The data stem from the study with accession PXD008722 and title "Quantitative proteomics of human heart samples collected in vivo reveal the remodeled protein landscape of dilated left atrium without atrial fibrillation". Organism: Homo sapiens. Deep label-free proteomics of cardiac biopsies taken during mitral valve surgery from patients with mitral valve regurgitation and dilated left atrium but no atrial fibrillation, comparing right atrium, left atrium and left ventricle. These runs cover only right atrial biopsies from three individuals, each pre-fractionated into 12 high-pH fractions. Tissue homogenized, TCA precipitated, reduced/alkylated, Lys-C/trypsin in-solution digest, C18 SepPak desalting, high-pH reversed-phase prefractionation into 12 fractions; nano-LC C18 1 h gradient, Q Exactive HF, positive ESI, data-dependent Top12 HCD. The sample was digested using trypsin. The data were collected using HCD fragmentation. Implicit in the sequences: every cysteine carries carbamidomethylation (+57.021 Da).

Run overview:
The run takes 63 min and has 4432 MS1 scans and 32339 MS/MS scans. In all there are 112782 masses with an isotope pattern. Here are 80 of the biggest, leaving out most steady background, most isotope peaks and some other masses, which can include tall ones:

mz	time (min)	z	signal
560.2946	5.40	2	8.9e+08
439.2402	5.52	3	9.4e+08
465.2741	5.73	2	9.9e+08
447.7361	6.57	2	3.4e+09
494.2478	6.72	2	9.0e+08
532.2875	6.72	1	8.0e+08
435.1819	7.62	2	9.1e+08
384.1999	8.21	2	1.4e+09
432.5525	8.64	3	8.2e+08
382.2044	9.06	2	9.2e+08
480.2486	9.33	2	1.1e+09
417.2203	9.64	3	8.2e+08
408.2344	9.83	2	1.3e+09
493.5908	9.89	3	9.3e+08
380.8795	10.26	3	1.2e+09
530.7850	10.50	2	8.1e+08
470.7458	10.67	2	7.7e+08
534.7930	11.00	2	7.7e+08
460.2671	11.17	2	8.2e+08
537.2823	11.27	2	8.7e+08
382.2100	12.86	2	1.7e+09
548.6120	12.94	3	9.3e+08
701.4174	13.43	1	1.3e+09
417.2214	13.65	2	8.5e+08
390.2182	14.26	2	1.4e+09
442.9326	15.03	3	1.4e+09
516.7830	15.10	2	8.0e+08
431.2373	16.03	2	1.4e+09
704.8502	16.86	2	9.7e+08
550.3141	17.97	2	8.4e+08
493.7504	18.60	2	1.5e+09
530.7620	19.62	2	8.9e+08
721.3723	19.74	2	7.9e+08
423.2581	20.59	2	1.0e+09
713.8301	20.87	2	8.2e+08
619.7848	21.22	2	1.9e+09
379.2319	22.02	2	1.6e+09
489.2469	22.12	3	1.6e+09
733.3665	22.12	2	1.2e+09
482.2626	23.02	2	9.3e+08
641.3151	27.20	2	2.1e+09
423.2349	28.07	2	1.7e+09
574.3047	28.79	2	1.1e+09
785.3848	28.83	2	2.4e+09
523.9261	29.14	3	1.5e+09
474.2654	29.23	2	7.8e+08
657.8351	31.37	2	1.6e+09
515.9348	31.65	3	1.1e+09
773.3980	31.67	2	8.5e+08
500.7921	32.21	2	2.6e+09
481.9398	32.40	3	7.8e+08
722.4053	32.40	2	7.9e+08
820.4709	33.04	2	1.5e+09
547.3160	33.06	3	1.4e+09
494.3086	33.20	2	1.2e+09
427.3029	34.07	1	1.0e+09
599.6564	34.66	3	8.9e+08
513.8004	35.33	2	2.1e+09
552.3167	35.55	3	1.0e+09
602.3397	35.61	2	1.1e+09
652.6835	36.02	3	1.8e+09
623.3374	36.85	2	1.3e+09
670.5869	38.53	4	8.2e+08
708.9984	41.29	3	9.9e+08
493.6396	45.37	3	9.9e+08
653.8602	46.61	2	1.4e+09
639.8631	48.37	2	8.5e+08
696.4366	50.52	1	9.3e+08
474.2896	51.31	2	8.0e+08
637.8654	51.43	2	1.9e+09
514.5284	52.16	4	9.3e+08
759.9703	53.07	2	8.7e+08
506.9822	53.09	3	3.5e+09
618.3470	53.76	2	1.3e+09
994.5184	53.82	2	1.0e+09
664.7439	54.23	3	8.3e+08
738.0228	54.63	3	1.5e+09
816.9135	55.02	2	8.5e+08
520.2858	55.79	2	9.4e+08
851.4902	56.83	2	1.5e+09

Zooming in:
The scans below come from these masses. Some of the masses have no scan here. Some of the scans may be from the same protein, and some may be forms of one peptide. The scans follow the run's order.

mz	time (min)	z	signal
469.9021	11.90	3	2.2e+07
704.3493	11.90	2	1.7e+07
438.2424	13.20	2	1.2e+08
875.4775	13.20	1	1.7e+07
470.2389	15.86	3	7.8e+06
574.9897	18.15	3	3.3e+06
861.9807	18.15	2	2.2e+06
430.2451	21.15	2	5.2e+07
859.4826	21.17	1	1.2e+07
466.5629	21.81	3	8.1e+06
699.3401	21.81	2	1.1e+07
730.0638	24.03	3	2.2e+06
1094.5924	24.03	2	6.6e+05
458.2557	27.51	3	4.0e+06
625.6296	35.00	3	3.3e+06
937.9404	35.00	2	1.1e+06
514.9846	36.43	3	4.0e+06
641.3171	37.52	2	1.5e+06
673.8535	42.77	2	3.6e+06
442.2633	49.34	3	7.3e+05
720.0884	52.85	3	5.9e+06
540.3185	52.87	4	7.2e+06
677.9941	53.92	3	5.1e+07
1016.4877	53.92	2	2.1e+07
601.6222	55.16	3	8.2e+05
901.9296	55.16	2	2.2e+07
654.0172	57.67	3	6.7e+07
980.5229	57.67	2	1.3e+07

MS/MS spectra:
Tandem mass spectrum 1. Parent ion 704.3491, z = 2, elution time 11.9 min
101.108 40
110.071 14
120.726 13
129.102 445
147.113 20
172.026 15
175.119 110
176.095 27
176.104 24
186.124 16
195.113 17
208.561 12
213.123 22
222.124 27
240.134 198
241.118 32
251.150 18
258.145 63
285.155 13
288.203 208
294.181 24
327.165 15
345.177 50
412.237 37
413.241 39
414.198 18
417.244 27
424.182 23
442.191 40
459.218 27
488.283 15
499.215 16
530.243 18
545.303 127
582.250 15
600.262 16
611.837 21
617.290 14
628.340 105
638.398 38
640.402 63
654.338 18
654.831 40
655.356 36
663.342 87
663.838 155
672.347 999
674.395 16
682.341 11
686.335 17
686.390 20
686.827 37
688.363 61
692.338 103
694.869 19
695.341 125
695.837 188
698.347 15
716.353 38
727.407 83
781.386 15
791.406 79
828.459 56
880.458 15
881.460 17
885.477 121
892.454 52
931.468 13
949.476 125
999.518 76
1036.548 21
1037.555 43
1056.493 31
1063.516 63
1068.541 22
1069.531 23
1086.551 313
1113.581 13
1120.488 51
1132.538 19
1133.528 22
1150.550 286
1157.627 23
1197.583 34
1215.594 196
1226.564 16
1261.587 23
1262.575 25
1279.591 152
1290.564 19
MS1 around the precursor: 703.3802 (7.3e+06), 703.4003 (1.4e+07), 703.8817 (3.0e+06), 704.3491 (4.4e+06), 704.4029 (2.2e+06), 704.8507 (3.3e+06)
Rank 1: KESNGTVM[+15.9949]GAELR - 99%
Protein: Myosin light chain 4 (MYL4, P12829)
Peak assignments:
m/z 101.108: a1
m/z 175.119: y1
m/z 240.134: b2-H2O
m/z 241.118: b2-NH3
m/z 258.145: b2
m/z 288.203: y2
m/z 327.165: b3-H2O
m/z 345.177: b3
m/z 417.244: y3
m/z 442.191: b4-NH3
m/z 459.218: b4
m/z 488.283: y4
m/z 499.215: b5-NH3
m/z 545.303: y5
m/z 600.262: b6-NH3
m/z 617.290: b6
m/z 628.340: y6-CH4SO
m/z 672.347: p-CH4SO 2+
m/z 688.363: a7
m/z 692.338: y6
m/z 695.341: p-H2O 2+
m/z 695.837: p-NH3 2+
m/z 698.347: b7-H2O
m/z 716.353: b7
m/z 727.407: y7-CH4SO
m/z 791.406: y7
m/z 828.459: y8-CH4SO
m/z 885.477: y9-CH4SO
m/z 892.454: y8
m/z 931.468: y9-H2O
m/z 949.476: y9
m/z 999.518: y10-CH4SO
m/z 1056.493: b11-CH4SO
m/z 1063.516: y10
m/z 1086.551: y11-CH4SO
m/z 1120.488: b11
m/z 1132.538: y11-H2O
m/z 1133.528: y11-NH3
m/z 1150.550: y11
m/z 1215.594: y12-CH4SO
m/z 1261.587: y12-H2O
m/z 1262.575: y12-NH3
m/z 1279.591: y12

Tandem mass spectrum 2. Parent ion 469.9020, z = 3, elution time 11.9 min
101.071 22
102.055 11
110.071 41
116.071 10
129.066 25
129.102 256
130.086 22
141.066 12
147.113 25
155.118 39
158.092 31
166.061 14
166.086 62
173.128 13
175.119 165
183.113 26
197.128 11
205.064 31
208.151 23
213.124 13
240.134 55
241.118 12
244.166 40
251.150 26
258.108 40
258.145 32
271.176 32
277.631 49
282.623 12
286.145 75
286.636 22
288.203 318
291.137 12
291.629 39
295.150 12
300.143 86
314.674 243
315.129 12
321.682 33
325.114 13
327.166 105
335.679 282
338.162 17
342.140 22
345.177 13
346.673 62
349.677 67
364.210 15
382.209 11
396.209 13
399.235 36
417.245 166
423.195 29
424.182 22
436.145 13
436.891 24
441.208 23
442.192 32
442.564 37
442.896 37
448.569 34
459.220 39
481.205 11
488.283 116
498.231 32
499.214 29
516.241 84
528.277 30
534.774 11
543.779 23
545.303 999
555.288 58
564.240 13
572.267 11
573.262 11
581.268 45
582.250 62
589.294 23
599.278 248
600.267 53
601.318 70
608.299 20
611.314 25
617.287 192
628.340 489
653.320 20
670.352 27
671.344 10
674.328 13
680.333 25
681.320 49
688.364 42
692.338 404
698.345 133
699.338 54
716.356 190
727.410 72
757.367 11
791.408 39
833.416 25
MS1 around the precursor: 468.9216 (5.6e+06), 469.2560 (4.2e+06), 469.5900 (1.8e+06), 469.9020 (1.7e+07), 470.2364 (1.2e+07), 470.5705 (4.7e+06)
Same neutral mass as scan 1, in a different charge state and at about the same time. Recurring here: scan 1's b7, y1, y2, y3, y4, y5, y6 and y7.
Rank 1: KESNGTVM[+15.9949]GAELR - 99%
Protein: Myosin light chain 4 (MYL4, P12829)
Peak assignments:
m/z 101.071: int(GA-CO)
m/z 102.055: immonium E
m/z 129.066: int(GA)
m/z 158.092: y1-NH3
m/z 175.119: y1
m/z 205.064: int(M[+15.9949]G)
m/z 240.134: b2-H2O
m/z 241.118: b2-NH3
m/z 258.108: int(GAE)
m/z 258.145: b2
m/z 271.176: y2-NH3
m/z 288.203: y2
m/z 300.143: b6-H2O 2+
m/z 314.674: y6-CH4SO 2+
m/z 327.166: b3-H2O
m/z 338.162: y6-NH3 2+
m/z 345.177: b3
m/z 346.673: y6 2+
m/z 349.677: b7-H2O 2+
m/z 364.210: y7-CH4SO 2+
m/z 396.209: y7 2+
m/z 399.235: y3-H2O
m/z 417.245: y3
m/z 423.195: b8-H2O 2+
m/z 441.208: b4-H2O
m/z 442.192: b4-NH3
m/z 448.569: p-CH4SO 3+
m/z 459.220: b4
m/z 488.283: y4
m/z 498.231: b5-H2O
m/z 499.214: b5-NH3
m/z 516.241: b5
m/z 528.277: y5-NH3
m/z 545.303: y5
m/z 589.294: a6
m/z 599.278: b6-H2O
m/z 600.267: b6-NH3
m/z 617.287: b6
m/z 628.340: y6-CH4SO
m/z 674.328: y6-H2O
m/z 688.364: a7
m/z 692.338: y6
m/z 698.345: b7-H2O
m/z 716.356: b7
m/z 727.410: y7-CH4SO
m/z 791.408: y7

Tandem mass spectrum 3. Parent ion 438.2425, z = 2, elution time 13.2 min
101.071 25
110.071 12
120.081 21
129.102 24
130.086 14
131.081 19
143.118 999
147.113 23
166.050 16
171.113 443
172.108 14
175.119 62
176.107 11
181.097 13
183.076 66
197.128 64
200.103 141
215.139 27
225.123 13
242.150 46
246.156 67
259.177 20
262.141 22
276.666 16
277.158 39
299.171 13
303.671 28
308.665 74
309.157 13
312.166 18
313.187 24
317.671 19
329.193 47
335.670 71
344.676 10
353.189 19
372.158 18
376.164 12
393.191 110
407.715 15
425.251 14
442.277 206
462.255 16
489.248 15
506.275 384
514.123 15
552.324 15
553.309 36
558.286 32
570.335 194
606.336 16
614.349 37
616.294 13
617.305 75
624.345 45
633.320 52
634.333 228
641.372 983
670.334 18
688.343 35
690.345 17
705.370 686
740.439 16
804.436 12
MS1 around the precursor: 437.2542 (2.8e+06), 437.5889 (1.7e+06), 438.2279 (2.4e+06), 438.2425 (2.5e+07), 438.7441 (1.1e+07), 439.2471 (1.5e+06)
Rank 1: AVAQLM[+15.9949]AR - 99%
Protein: 3-oxoacyl-[acyl-carrier-protein] reductase (CBR4, Q8N4T8)
Peak assignments:
m/z 101.071: immonium Q
m/z 143.118: a2
m/z 171.113: b2
m/z 172.108: int(AQ-CO)
m/z 175.119: y1
m/z 200.103: int(AQ)
m/z 242.150: b3
m/z 246.156: y2
m/z 299.171: int(VAQ)
m/z 309.157: y5-NH3 2+
m/z 313.187: int(AQL)
m/z 317.671: y5 2+
m/z 329.193: y3-CH4SO
m/z 344.676: y6-NH3 2+
m/z 353.189: y6 2+
m/z 376.164: y3-NH3
m/z 393.191: y3
m/z 442.277: y4-CH4SO
m/z 489.248: y4-NH3
m/z 506.275: y4
m/z 570.335: y5-CH4SO
m/z 617.305: y5-NH3
m/z 634.333: y5
m/z 641.372: y6-CH4SO
m/z 688.343: y6-NH3
m/z 705.370: y6
m/z 740.439: y7-CH4SO
m/z 804.436: y7

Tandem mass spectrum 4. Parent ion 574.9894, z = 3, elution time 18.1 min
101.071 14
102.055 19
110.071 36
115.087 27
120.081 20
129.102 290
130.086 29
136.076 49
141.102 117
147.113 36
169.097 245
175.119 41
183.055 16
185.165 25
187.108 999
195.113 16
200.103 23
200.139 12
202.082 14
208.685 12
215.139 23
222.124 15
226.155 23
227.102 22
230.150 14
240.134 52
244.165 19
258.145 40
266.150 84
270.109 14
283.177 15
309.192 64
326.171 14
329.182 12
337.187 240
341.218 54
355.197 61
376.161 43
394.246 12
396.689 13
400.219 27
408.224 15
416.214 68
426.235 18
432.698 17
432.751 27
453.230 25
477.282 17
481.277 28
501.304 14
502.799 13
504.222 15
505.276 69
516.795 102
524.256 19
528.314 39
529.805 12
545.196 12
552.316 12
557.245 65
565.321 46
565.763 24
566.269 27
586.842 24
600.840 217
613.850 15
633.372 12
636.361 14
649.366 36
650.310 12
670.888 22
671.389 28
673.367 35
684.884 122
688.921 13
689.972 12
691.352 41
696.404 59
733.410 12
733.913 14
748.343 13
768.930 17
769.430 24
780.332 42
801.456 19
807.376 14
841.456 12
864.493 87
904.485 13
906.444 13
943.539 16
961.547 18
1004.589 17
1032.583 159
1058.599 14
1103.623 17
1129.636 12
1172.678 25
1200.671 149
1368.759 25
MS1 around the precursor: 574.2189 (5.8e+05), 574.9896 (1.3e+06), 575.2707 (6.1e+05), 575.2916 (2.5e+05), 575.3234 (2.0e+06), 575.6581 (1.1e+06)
Rank 1: KEAAKPAPAPAPAPAPAPA - 99%
Protein: Myosin light chain 4 (MYL4, P12829)
Peak assignments:
m/z 102.055: immonium E
m/z 169.097: y2-H2O
m/z 187.108: y2
m/z 200.139: int(AK)
m/z 226.155: int(KP)
m/z 230.150: a2
m/z 240.134: b2-H2O
m/z 258.145: b2
m/z 266.150: int(PAP)
m/z 329.182: b3
m/z 337.187: y4-H2O
m/z 355.197: y4
m/z 394.246: int(KPAP)
m/z 400.219: b4
m/z 426.235: y5
m/z 432.751: b9 2+
m/z 481.277: b10 2+
m/z 505.276: int(PAPAPA)
m/z 516.795: b11 2+
m/z 528.314: b5
m/z 565.321: b12 2+
m/z 600.840: b13 2+
m/z 649.366: b14 2+
m/z 684.884: b15 2+
m/z 696.404: b7
m/z 733.410: b16 2+
m/z 733.913: b16 2+ isotope
m/z 768.930: b17 2+
m/z 769.430: b17 2+ isotope
m/z 864.493: b9
m/z 943.539: b10-H2O
m/z 961.547: b10
m/z 1004.589: a11
m/z 1032.583: b11
m/z 1129.636: b12
m/z 1172.678: a13
m/z 1200.671: b13
m/z 1368.759: b15

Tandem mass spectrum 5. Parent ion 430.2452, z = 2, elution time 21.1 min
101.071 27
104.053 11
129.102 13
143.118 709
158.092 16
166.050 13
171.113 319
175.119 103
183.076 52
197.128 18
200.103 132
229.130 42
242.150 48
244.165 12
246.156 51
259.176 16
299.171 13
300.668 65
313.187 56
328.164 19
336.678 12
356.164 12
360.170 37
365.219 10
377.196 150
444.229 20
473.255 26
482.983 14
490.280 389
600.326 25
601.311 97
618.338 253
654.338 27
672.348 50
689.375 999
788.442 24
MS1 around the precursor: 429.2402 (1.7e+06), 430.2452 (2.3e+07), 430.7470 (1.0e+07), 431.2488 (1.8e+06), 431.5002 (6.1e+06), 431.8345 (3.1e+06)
Compared with scan 3, the neutral mass is about 15.99 Da lighter. Recurring here: that scan's b2, b3, y1 and y2. Shifted by that mass: that scan's y3 to 377.196, y4 to 490.280, y5 to 618.338, y6 to 689.375, y7 to 788.442.
Rank 1: AVAQLMAR - 99%
Protein: 3-oxoacyl-[acyl-carrier-protein] reductase (CBR4, Q8N4T8)
Peak assignments:
m/z 101.071: immonium Q
m/z 104.053: immonium M
m/z 143.118: a2
m/z 158.092: y1-NH3
m/z 171.113: b2
m/z 175.119: y1
m/z 200.103: int(AQ)
m/z 229.130: y2-NH3
m/z 242.150: b3
m/z 246.156: y2
m/z 299.171: int(VAQ)
m/z 313.187: int(AQL)
m/z 336.678: y6-NH3 2+
m/z 360.170: y3-NH3
m/z 377.196: y3
m/z 444.229: int(AQLM)
m/z 473.255: y4-NH3
m/z 490.280: y4
m/z 601.311: y5-NH3
m/z 618.338: y5
m/z 672.348: y6-NH3
m/z 689.375: y6
m/z 788.442: y7

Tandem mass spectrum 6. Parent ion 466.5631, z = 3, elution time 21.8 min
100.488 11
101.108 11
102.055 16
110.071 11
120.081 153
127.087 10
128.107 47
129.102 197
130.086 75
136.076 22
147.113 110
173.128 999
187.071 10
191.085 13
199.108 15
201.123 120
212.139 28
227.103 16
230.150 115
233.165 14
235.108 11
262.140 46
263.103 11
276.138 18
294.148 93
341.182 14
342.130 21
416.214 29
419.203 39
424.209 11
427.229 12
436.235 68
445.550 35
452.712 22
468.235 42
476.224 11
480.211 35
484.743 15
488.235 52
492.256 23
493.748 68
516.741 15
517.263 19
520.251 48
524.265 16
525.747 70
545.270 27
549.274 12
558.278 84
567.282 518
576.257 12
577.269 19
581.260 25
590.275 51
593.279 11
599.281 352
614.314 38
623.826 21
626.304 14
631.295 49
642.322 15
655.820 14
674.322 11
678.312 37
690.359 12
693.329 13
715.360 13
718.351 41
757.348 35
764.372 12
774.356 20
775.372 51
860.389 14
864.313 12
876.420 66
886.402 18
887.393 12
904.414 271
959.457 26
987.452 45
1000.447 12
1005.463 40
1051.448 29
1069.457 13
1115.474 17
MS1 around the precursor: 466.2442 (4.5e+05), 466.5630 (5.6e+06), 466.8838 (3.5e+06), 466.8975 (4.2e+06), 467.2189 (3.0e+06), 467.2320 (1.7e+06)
Rank 1: SLFDRTPTGEM[+15.9949]K - 99%
Protein: Myosin light chain 4 (MYL4, P12829)
Peak assignments:
m/z 101.108: immonium K
m/z 102.055: immonium E
m/z 120.081: immonium F
m/z 129.102: y1-H2O
m/z 130.086: y1-NH3
m/z 147.113: y1
m/z 173.128: a2
m/z 187.071: int(GE)
m/z 199.108: int(TP)
m/z 201.123: b2
m/z 230.150: y2-CH4SO
m/z 235.108: int(FD-CO)
m/z 263.103: int(FD)
m/z 276.138: y2-H2O
m/z 294.148: y2
m/z 416.214: y4-CH4SO
m/z 419.203: int(FDR)
m/z 436.235: y8-CH4SO 2+
m/z 468.235: y8 2+
m/z 480.211: y4
m/z 493.748: y9-CH4SO 2+
m/z 516.741: y9-H2O 2+
m/z 517.263: y5-CH4SO
m/z 520.251: int(FDRT)
m/z 525.747: y9 2+
m/z 567.282: y10-CH4SO 2+
m/z 581.260: y5
m/z 590.275: y10-H2O 2+
m/z 599.281: y10 2+
m/z 614.314: y6-CH4SO
m/z 623.826: y11-CH4SO 2+
m/z 655.820: y11 2+
m/z 678.312: y6
m/z 715.360: y7-CH4SO

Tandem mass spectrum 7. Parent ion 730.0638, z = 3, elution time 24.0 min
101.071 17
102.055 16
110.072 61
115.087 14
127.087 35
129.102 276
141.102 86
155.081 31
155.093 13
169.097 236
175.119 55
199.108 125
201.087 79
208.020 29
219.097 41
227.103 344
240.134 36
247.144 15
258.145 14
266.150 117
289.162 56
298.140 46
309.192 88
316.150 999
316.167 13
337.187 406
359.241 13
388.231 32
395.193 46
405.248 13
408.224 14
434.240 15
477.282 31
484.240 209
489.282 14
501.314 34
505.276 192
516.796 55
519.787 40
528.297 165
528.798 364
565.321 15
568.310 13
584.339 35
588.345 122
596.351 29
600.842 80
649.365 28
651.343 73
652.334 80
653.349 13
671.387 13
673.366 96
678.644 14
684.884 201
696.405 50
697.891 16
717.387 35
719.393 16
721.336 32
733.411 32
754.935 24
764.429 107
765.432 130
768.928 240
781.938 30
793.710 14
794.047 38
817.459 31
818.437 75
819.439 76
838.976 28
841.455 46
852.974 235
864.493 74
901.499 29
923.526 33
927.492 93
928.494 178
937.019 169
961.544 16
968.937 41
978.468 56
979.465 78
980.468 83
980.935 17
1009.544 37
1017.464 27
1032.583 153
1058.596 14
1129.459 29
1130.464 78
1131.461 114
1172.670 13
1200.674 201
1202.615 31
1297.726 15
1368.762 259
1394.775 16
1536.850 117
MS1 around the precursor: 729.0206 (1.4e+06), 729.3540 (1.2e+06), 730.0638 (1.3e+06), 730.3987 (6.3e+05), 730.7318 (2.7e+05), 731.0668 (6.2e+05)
Compared with scan 4, this peptide measures about 465.22 Da heavier. The peaks in common include scan 4's b12 2+, b13, b13 2+, b14 2+, b15, b15 2+, b16 2+ and b17 2+. Shifted by that mass: that scan's y2 to 652.334 (y7 here).
Rank 1: KEAAKPAPAPAPAPAPAPAPAPEA - 99%
Protein: Myosin light chain 4 (MYL4, P12829)
Peak assignments:
m/z 102.055: immonium E
m/z 141.102: int(PA-CO)
m/z 169.097: int(PA)
m/z 199.108: int(PE-CO)
m/z 201.087: y2-H2O
m/z 219.097: y2
m/z 227.103: int(PE)
m/z 240.134: b2-H2O
m/z 258.145: b2
m/z 266.150: int(PAP)
m/z 298.140: y3-H2O
m/z 316.150: y3
m/z 337.187: int(PAPA)
m/z 388.231: b8-H2O 2+
m/z 395.193: int(PAPE)
m/z 434.240: int(PAPAP)
m/z 484.240: y5
m/z 505.276: int(PAPAPA)
m/z 516.796: b11 2+
m/z 565.321: b12 2+
m/z 600.842: b13 2+
m/z 649.365: b14 2+
m/z 652.334: y7
m/z 684.884: b15 2+
m/z 696.405: b7
m/z 733.411: b16 2+
m/z 768.928: b17 2+
m/z 817.459: b18 2+
m/z 852.974: b19 2+
m/z 864.493: b9
m/z 901.499: b20 2+
m/z 937.019: b21 2+
m/z 961.544: b10
m/z 1032.583: b11
m/z 1172.670: a13
m/z 1200.674: b13
m/z 1297.726: b14
m/z 1368.762: b15
m/z 1536.850: b17

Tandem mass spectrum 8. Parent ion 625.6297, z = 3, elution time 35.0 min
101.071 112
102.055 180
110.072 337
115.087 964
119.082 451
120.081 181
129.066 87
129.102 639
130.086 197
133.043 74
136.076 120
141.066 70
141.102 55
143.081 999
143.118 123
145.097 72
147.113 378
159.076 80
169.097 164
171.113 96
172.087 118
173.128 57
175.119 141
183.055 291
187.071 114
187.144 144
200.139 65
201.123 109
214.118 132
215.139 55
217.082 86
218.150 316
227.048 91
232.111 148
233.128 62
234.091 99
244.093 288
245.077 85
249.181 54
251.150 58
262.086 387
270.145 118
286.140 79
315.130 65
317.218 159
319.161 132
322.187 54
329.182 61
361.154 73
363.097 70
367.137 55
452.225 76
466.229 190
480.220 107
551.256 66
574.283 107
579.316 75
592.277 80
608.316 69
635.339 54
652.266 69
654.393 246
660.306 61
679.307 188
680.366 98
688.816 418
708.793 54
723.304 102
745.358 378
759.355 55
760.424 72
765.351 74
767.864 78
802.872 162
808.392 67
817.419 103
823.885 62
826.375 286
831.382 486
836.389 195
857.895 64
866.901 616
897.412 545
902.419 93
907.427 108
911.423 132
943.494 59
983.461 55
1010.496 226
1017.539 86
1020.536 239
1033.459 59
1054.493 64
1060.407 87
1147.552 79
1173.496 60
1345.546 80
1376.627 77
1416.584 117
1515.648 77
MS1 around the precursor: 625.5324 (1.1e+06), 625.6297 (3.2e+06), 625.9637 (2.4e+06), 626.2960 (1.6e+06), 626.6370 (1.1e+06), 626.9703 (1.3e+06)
Rank 1: AAAGDLGGDHLAFSCDVAK - 99%
Protein: 3-oxoacyl-[acyl-carrier-protein] reductase (CBR4, Q8N4T8)
Peak assignments:
m/z 101.071: int(AG-CO)
m/z 110.072: immonium H
m/z 115.087: a2
m/z 120.081: immonium F
m/z 129.066: int(AG)
m/z 129.102: y1-H2O
m/z 130.086: y1-NH3
m/z 133.043: immonium C(cam)
m/z 143.081: b2
m/z 143.118: int(LG-CO)
m/z 147.113: y1
m/z 171.113: int(LG)
m/z 200.139: y2-H2O
m/z 201.123: y2-NH3
m/z 214.118: b3
m/z 218.150: y2
m/z 244.093: int(AGD)
m/z 251.150: int(HL)
m/z 286.140: int(GDL)
m/z 315.130: int(AAGD)
m/z 317.218: y3
m/z 322.187: int(HLA)
m/z 363.097: int(SCD)
m/z 367.137: int(GGDH)
m/z 574.283: y10 2+
m/z 592.277: y5
m/z 660.306: y12 2+
m/z 679.307: y6
m/z 688.816: y13 2+
m/z 745.358: y14 2+
m/z 802.872: y15 2+
m/z 826.375: y7
m/z 831.382: y16 2+
m/z 857.895: y17-H2O 2+
m/z 866.901: y17 2+
m/z 897.412: y8
m/z 902.419: y18 2+
m/z 1010.496: y9
m/z 1147.552: y10
m/z 1376.627: y13

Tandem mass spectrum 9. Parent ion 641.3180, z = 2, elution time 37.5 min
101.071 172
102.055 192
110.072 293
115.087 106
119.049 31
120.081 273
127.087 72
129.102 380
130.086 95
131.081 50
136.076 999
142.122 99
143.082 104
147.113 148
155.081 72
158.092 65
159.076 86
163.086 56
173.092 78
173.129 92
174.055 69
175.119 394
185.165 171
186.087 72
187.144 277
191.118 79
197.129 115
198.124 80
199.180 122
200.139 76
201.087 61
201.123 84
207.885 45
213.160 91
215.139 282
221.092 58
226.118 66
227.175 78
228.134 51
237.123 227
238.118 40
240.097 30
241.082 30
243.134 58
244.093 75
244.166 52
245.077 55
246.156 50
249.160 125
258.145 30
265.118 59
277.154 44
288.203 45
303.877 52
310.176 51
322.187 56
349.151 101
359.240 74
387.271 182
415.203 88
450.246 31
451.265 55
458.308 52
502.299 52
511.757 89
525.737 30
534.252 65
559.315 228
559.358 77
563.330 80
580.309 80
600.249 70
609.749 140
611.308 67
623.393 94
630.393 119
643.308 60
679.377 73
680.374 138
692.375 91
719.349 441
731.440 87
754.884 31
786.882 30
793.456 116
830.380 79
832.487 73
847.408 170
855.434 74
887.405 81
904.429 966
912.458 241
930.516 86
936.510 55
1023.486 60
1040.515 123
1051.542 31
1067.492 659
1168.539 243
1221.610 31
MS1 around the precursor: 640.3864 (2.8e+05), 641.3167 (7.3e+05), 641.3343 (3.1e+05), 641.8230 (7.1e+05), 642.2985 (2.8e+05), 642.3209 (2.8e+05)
Rank 1: ITYGQCGDVLR - 99%
Protein: Myosin light chain 4 (MYL4, P12829) (or a close relative)
Peak assignments:
m/z 101.071: immonium Q
m/z 136.076: immonium Y
m/z 158.092: y1-NH3
m/z 175.119: y1
m/z 185.165: int(VL-CO)
m/z 186.087: int(GQ)
m/z 187.144: a2
m/z 197.129: b2-H2O
m/z 213.160: int(VL)
m/z 215.139: b2
m/z 221.092: int(YG)
m/z 237.123: int(TY-CO)
m/z 265.118: int(TY)
m/z 288.203: y2
m/z 349.151: int(YGQ)
m/z 387.271: y3
m/z 415.203: y7-H2O 2+
m/z 502.299: y4
m/z 525.737: y9-NH3 2+
m/z 534.252: y9 2+
m/z 559.315: y5
m/z 719.349: y6
m/z 830.380: y7-NH3
m/z 847.408: y7
m/z 887.405: y8-NH3
m/z 904.429: y8
m/z 1067.492: y9
m/z 1168.539: y10

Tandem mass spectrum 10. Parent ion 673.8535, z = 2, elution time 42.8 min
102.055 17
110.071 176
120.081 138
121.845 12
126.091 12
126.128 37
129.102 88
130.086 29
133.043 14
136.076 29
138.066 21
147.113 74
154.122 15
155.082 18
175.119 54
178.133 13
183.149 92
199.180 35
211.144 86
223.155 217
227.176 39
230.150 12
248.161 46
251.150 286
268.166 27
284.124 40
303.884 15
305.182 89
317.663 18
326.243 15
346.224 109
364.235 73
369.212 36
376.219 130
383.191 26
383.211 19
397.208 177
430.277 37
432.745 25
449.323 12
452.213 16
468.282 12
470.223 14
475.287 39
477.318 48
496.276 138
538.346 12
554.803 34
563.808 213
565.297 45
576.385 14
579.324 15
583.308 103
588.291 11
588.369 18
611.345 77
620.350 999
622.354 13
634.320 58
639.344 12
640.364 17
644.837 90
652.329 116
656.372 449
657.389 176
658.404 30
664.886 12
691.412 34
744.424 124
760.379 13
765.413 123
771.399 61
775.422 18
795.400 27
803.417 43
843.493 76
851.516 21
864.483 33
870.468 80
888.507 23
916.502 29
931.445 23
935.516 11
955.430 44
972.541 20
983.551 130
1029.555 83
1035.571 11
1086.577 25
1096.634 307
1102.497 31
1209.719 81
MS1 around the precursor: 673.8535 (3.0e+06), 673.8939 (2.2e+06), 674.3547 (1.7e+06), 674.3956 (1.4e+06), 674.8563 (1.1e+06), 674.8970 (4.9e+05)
Rank 1: unknown
Several fragments fit a peptide of similar m/z: HLLLVDPEGVVR (2+), giving y1 175.119, b2 251.150, b3 364.235, y4 430.277, b4 477.318, b5 576.385, y6 656.372, b6 691.412, y7 771.399, y8 870.468, y9 983.551, y10 1096.634, y11 1209.719

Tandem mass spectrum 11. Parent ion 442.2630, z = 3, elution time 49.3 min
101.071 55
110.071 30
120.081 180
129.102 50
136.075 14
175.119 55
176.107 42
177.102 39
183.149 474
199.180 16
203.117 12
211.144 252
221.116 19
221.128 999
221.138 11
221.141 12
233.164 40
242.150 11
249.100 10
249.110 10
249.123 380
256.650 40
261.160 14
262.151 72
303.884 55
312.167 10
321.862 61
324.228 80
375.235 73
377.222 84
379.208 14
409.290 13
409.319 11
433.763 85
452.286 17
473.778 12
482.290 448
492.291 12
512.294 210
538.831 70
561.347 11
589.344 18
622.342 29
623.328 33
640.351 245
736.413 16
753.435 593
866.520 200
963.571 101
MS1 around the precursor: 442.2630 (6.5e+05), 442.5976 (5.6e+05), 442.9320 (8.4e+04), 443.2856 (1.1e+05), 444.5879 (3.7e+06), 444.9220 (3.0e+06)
Rank 1: TFLPILQHISR - 99%
Protein: Myosin light chain 4 (MYL4, P12829)
Peak assignments:
m/z 101.071: immonium Q
m/z 110.071: immonium H
m/z 120.081: immonium F
m/z 175.119: y1
m/z 183.149: int(LP-CO)
m/z 211.144: int(LP)
m/z 221.128: a2
m/z 233.164: int(FL-CO)
m/z 242.150: int(LQ)
m/z 249.123: b2
m/z 256.650: y4 2+
m/z 261.160: int(FL)
m/z 262.151: y2
m/z 312.167: y5-NH3 2+
m/z 321.862: y8 3+
m/z 324.228: int(LPI)
m/z 375.235: y3
m/z 377.222: y6 2+
m/z 379.208: int(LQH)
m/z 433.763: y7 2+
m/z 452.286: int(PILQ)
m/z 473.778: y8-NH3 2+
m/z 482.290: y8 2+
m/z 492.291: int(ILQH)
m/z 512.294: y4
m/z 538.831: y9 2+
m/z 589.344: int(PILQH)
m/z 622.342: y5-H2O
m/z 623.328: y5-NH3
m/z 640.351: y5
m/z 736.413: y6-NH3
m/z 753.435: y6
m/z 866.520: y7
m/z 963.571: y8

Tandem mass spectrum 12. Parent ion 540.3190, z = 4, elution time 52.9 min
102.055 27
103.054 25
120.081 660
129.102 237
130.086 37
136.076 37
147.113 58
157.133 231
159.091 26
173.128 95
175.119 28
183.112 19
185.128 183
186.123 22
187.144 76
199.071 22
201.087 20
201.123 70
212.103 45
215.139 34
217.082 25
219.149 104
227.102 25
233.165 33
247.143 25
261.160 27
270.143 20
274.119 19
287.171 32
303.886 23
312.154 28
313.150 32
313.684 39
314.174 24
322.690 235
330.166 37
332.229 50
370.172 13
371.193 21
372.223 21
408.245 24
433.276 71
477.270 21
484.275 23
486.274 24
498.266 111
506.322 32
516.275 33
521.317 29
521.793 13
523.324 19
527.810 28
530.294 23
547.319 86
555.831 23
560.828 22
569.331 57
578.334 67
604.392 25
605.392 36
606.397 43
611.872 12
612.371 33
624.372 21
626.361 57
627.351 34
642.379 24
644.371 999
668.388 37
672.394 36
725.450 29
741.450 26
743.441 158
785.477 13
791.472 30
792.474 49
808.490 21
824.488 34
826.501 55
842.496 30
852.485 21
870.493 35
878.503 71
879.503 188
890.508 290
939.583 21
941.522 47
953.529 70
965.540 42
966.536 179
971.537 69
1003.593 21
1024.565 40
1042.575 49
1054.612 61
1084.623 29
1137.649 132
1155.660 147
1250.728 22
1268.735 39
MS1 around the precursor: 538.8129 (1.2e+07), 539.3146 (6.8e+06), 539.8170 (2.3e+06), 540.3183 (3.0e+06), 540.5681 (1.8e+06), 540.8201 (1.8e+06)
Rank 1: LAEGLKLTLDTIFVPNTGKK - 99%
Protein: Non-selective voltage-gated ion channel VDAC3 (VDAC3, Q9Y277)
Peak assignments:
m/z 102.055: immonium E
m/z 120.081: immonium F
m/z 129.102: y1-H2O
m/z 130.086: y1-NH3
m/z 147.113: y1
m/z 157.133: a2
m/z 183.112: y5 3+
m/z 185.128: b2
m/z 186.123: int(GK)
m/z 187.144: int(LT-CO)
m/z 199.071: int(DT-H2O)
m/z 201.087: int(AE)
m/z 212.103: int(PN)
m/z 215.139: int(LT)
m/z 217.082: int(DT)
m/z 219.149: int(FV-CO)
m/z 233.165: int(IF-CO)
m/z 247.143: int(FV)
m/z 261.160: int(IF)
m/z 287.171: int(TGK)
m/z 312.154: int(TLD-H2O)
m/z 313.150: int(PNT)
m/z 313.684: y6-H2O 2+
m/z 314.174: b3
m/z 322.690: y6 2+
m/z 330.166: int(TLD)
m/z 332.229: y3
m/z 370.172: int(PNTG)
m/z 371.193: b4
m/z 372.223: y7 2+
m/z 433.276: y4
m/z 484.275: b5
m/z 498.266: int(PNTGK)
m/z 527.810: b10 2+
m/z 530.294: y5-NH3
m/z 547.319: y5
m/z 569.331: b11-H2O 2+
m/z 578.334: b11 2+
m/z 612.371: b6
m/z 626.361: y6-H2O
m/z 627.351: y6-NH3
m/z 644.371: y6
m/z 725.450: b7
m/z 743.441: y7
m/z 808.490: b8-H2O
m/z 826.501: b8
m/z 890.508: y8
m/z 939.583: b9
m/z 1003.593: y9
m/z 1054.612: b10
m/z 1137.649: b11-H2O
m/z 1155.660: b11
m/z 1250.728: b12-H2O
m/z 1268.735: b12

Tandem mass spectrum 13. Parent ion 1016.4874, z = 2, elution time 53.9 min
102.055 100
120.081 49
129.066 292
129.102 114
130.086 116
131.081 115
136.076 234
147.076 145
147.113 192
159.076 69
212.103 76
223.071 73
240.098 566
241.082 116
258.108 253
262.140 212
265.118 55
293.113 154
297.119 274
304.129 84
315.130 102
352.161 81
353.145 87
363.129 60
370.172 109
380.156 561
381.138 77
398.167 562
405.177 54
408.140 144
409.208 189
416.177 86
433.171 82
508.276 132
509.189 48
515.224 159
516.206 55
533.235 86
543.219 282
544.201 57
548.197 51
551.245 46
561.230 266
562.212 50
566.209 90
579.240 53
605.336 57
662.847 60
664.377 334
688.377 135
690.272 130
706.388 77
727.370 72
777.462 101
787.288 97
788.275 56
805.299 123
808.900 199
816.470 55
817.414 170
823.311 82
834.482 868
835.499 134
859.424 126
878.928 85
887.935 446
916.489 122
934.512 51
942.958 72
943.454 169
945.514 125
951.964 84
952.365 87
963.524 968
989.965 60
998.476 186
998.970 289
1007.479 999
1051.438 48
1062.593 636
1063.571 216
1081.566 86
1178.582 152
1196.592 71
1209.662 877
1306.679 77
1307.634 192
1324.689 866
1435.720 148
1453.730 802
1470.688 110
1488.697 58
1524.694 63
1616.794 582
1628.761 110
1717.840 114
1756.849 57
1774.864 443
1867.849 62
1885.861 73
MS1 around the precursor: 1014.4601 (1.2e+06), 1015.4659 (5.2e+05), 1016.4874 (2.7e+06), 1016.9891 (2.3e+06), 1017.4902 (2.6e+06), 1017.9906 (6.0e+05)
Rank 1: EQGTYEDFVEGLRVFDK - 99%
Protein: Myosin light chain 4 (MYL4, P12829)
Peak assignments:
m/z 102.055: a1
m/z 120.081: immonium F
m/z 129.102: y1-H2O
m/z 130.086: y1-NH3
m/z 131.081: int(GT-CO)
m/z 136.076: immonium Y
m/z 147.113: y1
m/z 159.076: int(GT)
m/z 240.098: b2-H2O
m/z 241.082: b2-NH3
m/z 258.108: b2
m/z 262.140: y2
m/z 265.118: int(TY)
m/z 293.113: int(YE)
m/z 297.119: b3-H2O
m/z 315.130: b3
m/z 398.167: b4-H2O
m/z 408.140: int(YED)
m/z 409.208: y3
m/z 416.177: b4
m/z 508.276: y4
m/z 509.189: int(TYED)
m/z 551.245: a5
m/z 561.230: b5-H2O
m/z 562.212: b5-NH3
m/z 579.240: b5
m/z 605.336: y10 2+
m/z 662.847: y11 2+
m/z 664.377: y5
m/z 690.272: b6-H2O
m/z 727.370: y12 2+
m/z 777.462: y6
m/z 805.299: b7-H2O
m/z 808.900: y13 2+
m/z 816.470: y7-H2O
m/z 823.311: b7
m/z 834.482: y7
m/z 859.424: y14 2+
m/z 878.928: y15-H2O 2+
m/z 887.935: y15 2+
m/z 942.958: y16-H2O 2+
m/z 943.454: y16-NH3 2+
m/z 945.514: y8-H2O
m/z 951.964: y16 2+
m/z 952.365: b8-H2O
m/z 963.524: y8
m/z 1007.479: p-H2O 2+
m/z 1051.438: b9-H2O
m/z 1062.593: y9
m/z 1209.662: y10
m/z 1306.679: y11-H2O
m/z 1324.689: y11
m/z 1435.720: y12-H2O
m/z 1453.730: y12
m/z 1524.694: b13
m/z 1616.794: y13
m/z 1717.840: y14
m/z 1756.849: y15-H2O
m/z 1774.864: y15
m/z 1867.849: b16-H2O
m/z 1885.861: b16

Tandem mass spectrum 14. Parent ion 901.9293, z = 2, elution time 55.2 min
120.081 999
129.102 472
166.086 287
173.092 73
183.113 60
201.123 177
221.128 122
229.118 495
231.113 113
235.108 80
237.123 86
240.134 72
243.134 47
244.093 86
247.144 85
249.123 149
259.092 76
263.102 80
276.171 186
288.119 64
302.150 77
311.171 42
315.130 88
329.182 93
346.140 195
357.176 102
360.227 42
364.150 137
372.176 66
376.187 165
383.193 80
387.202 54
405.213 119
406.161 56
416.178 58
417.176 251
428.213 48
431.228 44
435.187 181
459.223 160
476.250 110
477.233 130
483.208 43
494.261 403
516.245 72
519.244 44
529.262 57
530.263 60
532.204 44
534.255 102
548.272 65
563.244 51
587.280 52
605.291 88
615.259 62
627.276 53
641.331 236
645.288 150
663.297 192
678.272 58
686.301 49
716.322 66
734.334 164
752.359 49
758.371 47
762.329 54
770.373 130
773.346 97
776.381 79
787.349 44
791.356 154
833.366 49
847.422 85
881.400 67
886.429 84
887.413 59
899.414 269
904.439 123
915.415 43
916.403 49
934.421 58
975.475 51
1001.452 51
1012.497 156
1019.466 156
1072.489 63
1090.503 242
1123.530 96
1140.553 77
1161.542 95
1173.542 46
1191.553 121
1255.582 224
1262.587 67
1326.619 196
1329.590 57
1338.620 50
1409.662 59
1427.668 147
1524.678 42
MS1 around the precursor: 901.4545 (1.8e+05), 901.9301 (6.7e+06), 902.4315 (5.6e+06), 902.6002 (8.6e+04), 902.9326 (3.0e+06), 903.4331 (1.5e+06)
Rank 1: IDFTADQIEEFKEAF - 99%
Protein: Myosin light chain 4 (MYL4, P12829)
Peak assignments:
m/z 120.081: immonium F
m/z 166.086: y1
m/z 173.092: int(TA)
m/z 201.123: a2
m/z 221.128: int(FT-CO)
m/z 229.118: b2
m/z 231.113: int(FT-H2O)
m/z 235.108: int(DF-CO)
m/z 237.123: y2
m/z 243.134: int(IE)
m/z 244.093: int(DQ)
m/z 249.123: int(FT)
m/z 259.092: int(EE)
m/z 263.102: int(DF)
m/z 276.171: int(FK)
m/z 288.119: int(TAD)
m/z 311.171: int(KEA-H2O)
m/z 315.130: int(ADQ)
m/z 329.182: int(KEA)
m/z 346.140: int(DFT-H2O)
m/z 357.176: int(DQI)
m/z 364.150: int(DFT)
m/z 372.176: int(IEE)
m/z 376.187: b3
m/z 387.202: int(EFK-H2O)
m/z 405.213: int(EFK)
m/z 406.161: int(EEF)
m/z 416.178: int(TADQ)
m/z 428.213: int(ADQI)
m/z 435.187: int(DFTA)
m/z 459.223: b4-H2O
m/z 476.250: y4-H2O
m/z 477.233: b4
m/z 494.261: y4
m/z 519.244: int(IEEF)
m/z 530.263: b5-H2O
m/z 534.255: int(EEFK)
m/z 548.272: b5
m/z 641.331: y5
m/z 645.288: b6-H2O
m/z 663.297: b6
m/z 752.359: y6-H2O
m/z 770.373: y6
m/z 773.346: b7-H2O
m/z 791.356: b7
m/z 881.400: y7-H2O
m/z 886.429: b8-H2O
m/z 887.413: b8-NH3
m/z 899.414: y7
m/z 904.439: b8
m/z 1012.497: y8
m/z 1123.530: y9-NH3
m/z 1140.553: y9
m/z 1255.582: y10
m/z 1326.619: y11
m/z 1409.662: y12-H2O
m/z 1427.668: y12

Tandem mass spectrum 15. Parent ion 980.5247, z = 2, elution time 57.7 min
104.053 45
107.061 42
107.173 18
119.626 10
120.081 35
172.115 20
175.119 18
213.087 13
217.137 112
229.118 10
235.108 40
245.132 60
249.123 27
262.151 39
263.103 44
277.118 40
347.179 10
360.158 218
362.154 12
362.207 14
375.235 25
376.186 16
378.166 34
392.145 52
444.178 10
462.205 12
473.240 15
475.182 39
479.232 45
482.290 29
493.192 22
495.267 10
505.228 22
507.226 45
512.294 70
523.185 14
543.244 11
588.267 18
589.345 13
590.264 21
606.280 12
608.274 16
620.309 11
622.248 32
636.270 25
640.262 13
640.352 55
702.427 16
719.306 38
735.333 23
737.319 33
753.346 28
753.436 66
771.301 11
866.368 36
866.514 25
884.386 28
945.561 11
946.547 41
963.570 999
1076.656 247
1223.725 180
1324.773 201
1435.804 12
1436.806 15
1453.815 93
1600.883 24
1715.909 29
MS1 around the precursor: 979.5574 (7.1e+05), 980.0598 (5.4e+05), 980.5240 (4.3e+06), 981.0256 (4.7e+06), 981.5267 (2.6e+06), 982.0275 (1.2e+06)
Relative to scan 11, this peptide measures about 635.27 Da heavier. Shared peaks include that scan's y2, y3, y4, y5, y6, y7, y8 and y8 2+. Moved by the same mass: that scan's b2 to 884.386 (b7 here).
Rank 1: MLDFETFLPILQHISR - 99%
Protein: Myosin light chain 4 (MYL4, P12829)
Peak assignments:
m/z 104.053: immonium M
m/z 120.081: immonium F
m/z 175.119: y1
m/z 217.137: a2
m/z 229.118: int(LD)
m/z 235.108: int(DF-CO)
m/z 245.132: b2
m/z 249.123: int(TF)
m/z 262.151: y2
m/z 263.103: int(DF)
m/z 277.118: int(FE)
m/z 360.158: b3
m/z 362.207: int(TFL)
m/z 375.235: y3
m/z 376.186: int(LDF)
m/z 378.166: int(FET)
m/z 392.145: int(DFE)
m/z 479.232: a4
m/z 482.290: y8 2+
m/z 493.192: int(DFET)
m/z 495.267: y4-NH3
m/z 505.228: int(LDFE)
m/z 507.226: b4
m/z 512.294: y4
m/z 589.345: int(PILQH)
m/z 608.274: a5
m/z 636.270: b5
m/z 640.352: y5
m/z 702.427: int(PILQHI)
m/z 719.306: b6-H2O
m/z 737.319: b6
m/z 753.436: y6
m/z 866.368: b7-H2O
m/z 866.514: y7
m/z 884.386: b7
m/z 945.561: y8-H2O
m/z 946.547: y8-NH3
m/z 963.570: y8
m/z 1076.656: y9
m/z 1223.725: y10
m/z 1324.773: y11
m/z 1435.804: y12-H2O
m/z 1436.806: y12-H2O isotope
m/z 1453.815: y12
m/z 1600.883: y13
m/z 1715.909: y14

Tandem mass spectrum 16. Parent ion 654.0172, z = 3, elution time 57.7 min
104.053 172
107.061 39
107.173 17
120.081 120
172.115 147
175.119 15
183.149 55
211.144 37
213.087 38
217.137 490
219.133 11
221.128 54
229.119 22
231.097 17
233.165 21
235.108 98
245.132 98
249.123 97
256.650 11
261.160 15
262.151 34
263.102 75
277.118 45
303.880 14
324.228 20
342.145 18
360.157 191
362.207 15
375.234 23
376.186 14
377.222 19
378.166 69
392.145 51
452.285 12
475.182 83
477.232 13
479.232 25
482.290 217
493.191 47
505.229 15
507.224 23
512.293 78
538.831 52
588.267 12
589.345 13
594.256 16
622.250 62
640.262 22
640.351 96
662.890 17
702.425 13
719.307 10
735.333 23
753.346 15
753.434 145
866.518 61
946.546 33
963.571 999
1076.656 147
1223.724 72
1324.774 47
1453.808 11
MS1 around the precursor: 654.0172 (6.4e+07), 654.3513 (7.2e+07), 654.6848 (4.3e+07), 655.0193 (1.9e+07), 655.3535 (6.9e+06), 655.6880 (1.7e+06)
Same neutral mass as scan 15, in a different charge state and at about the same time. The peaks in common include that scan's y6, y7, y8, y8 2+, y9, y10, y11 and y12.
Rank 1: MLDFETFLPILQHISR - 99%
Protein: Myosin light chain 4 (MYL4, P12829)
Peak assignments:
m/z 104.053: immonium M
m/z 120.081: immonium F
m/z 175.119: y1
m/z 183.149: int(LP-CO)
m/z 211.144: int(LP)
m/z 213.087: int(ET-H2O)
m/z 217.137: a2
m/z 221.128: int(TF-CO)
m/z 229.119: int(LD)
m/z 231.097: int(ET)
m/z 233.165: int(FL-CO)
m/z 235.108: int(DF-CO)
m/z 245.132: b2
m/z 249.123: int(TF)
m/z 256.650: y4 2+
m/z 261.160: int(FL)
m/z 262.151: y2
m/z 263.102: int(DF)
m/z 277.118: int(FE)
m/z 324.228: int(LPI)
m/z 342.145: b3-H2O
m/z 360.157: b3
m/z 362.207: int(TFL)
m/z 375.234: y3
m/z 376.186: int(LDF)
m/z 377.222: y6 2+
m/z 378.166: int(FET)
m/z 392.145: int(DFE)
m/z 452.285: int(PILQ)
m/z 479.232: a4
m/z 482.290: y8 2+
m/z 493.191: int(DFET)
m/z 505.229: int(LDFE)
m/z 507.224: b4
m/z 512.293: y4
m/z 538.831: y9 2+
m/z 589.345: int(PILQH)
m/z 640.351: y5
m/z 662.890: y11 2+
m/z 702.425: int(PILQHI)
m/z 719.307: b6-H2O
m/z 753.434: y6
m/z 866.518: y7
m/z 946.546: y8-NH3
m/z 963.571: y8
m/z 1076.656: y9
m/z 1223.724: y10
m/z 1324.774: y11
m/z 1453.808: y12

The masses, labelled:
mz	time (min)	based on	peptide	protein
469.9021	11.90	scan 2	KESNGTVM[+15.9949]GAELR	MYL4
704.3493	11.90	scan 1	KESNGTVM[+15.9949]GAELR	MYL4
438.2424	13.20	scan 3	AVAQLM[+15.9949]AR	CBR4
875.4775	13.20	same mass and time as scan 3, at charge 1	AVAQLM[+15.9949]AR	CBR4
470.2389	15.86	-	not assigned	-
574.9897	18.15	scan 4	KEAAKPAPAPAPAPAPAPA	MYL4
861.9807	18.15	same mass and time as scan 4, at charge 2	KEAAKPAPAPAPAPAPAPA	MYL4
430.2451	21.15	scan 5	AVAQLMAR	CBR4
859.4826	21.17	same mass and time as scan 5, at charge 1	AVAQLMAR	CBR4
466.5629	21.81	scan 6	SLFDRTPTGEM[+15.9949]K	MYL4
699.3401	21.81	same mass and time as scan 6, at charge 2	SLFDRTPTGEM[+15.9949]K	MYL4
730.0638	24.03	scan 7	KEAAKPAPAPAPAPAPAPAPAPEA	MYL4
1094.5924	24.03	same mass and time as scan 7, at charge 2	KEAAKPAPAPAPAPAPAPAPAPEA	MYL4
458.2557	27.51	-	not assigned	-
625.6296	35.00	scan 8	AAAGDLGGDHLAFSCDVAK	CBR4
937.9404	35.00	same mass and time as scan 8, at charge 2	AAAGDLGGDHLAFSCDVAK	CBR4
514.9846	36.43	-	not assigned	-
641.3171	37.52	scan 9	ITYGQCGDVLR	MYL4 (or a close relative)
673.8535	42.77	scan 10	not assigned	-
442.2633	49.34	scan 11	TFLPILQHISR	MYL4
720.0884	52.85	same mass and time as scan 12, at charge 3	LAEGLKLTLDTIFVPNTGKK	VDAC3
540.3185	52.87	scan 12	LAEGLKLTLDTIFVPNTGKK	VDAC3
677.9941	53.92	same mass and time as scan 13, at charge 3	EQGTYEDFVEGLRVFDK	MYL4
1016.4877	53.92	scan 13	EQGTYEDFVEGLRVFDK	MYL4
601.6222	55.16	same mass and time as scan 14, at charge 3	IDFTADQIEEFKEAF	MYL4
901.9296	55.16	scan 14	IDFTADQIEEFKEAF	MYL4
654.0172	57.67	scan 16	MLDFETFLPILQHISR	MYL4
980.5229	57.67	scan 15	MLDFETFLPILQHISR	MYL4

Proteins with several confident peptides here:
- Scans 1, 2, 4, 6, 7, 9, 11, 13, 14, 15 and 16: 9 peptides of Myosin light chain 4 (MYL4, P12829). These scans cover residues 10-33, 46-83, 110-125 and 128-156 of its 197 residues. 1 of the peptides could also come from a close relative.
- Scans 3, 5 and 8: 2 peptides of 3-oxoacyl-[acyl-carrier-protein] reductase (CBR4, Q8N4T8). These scans cover residues 17-24 and 41-59 of its 237 residues.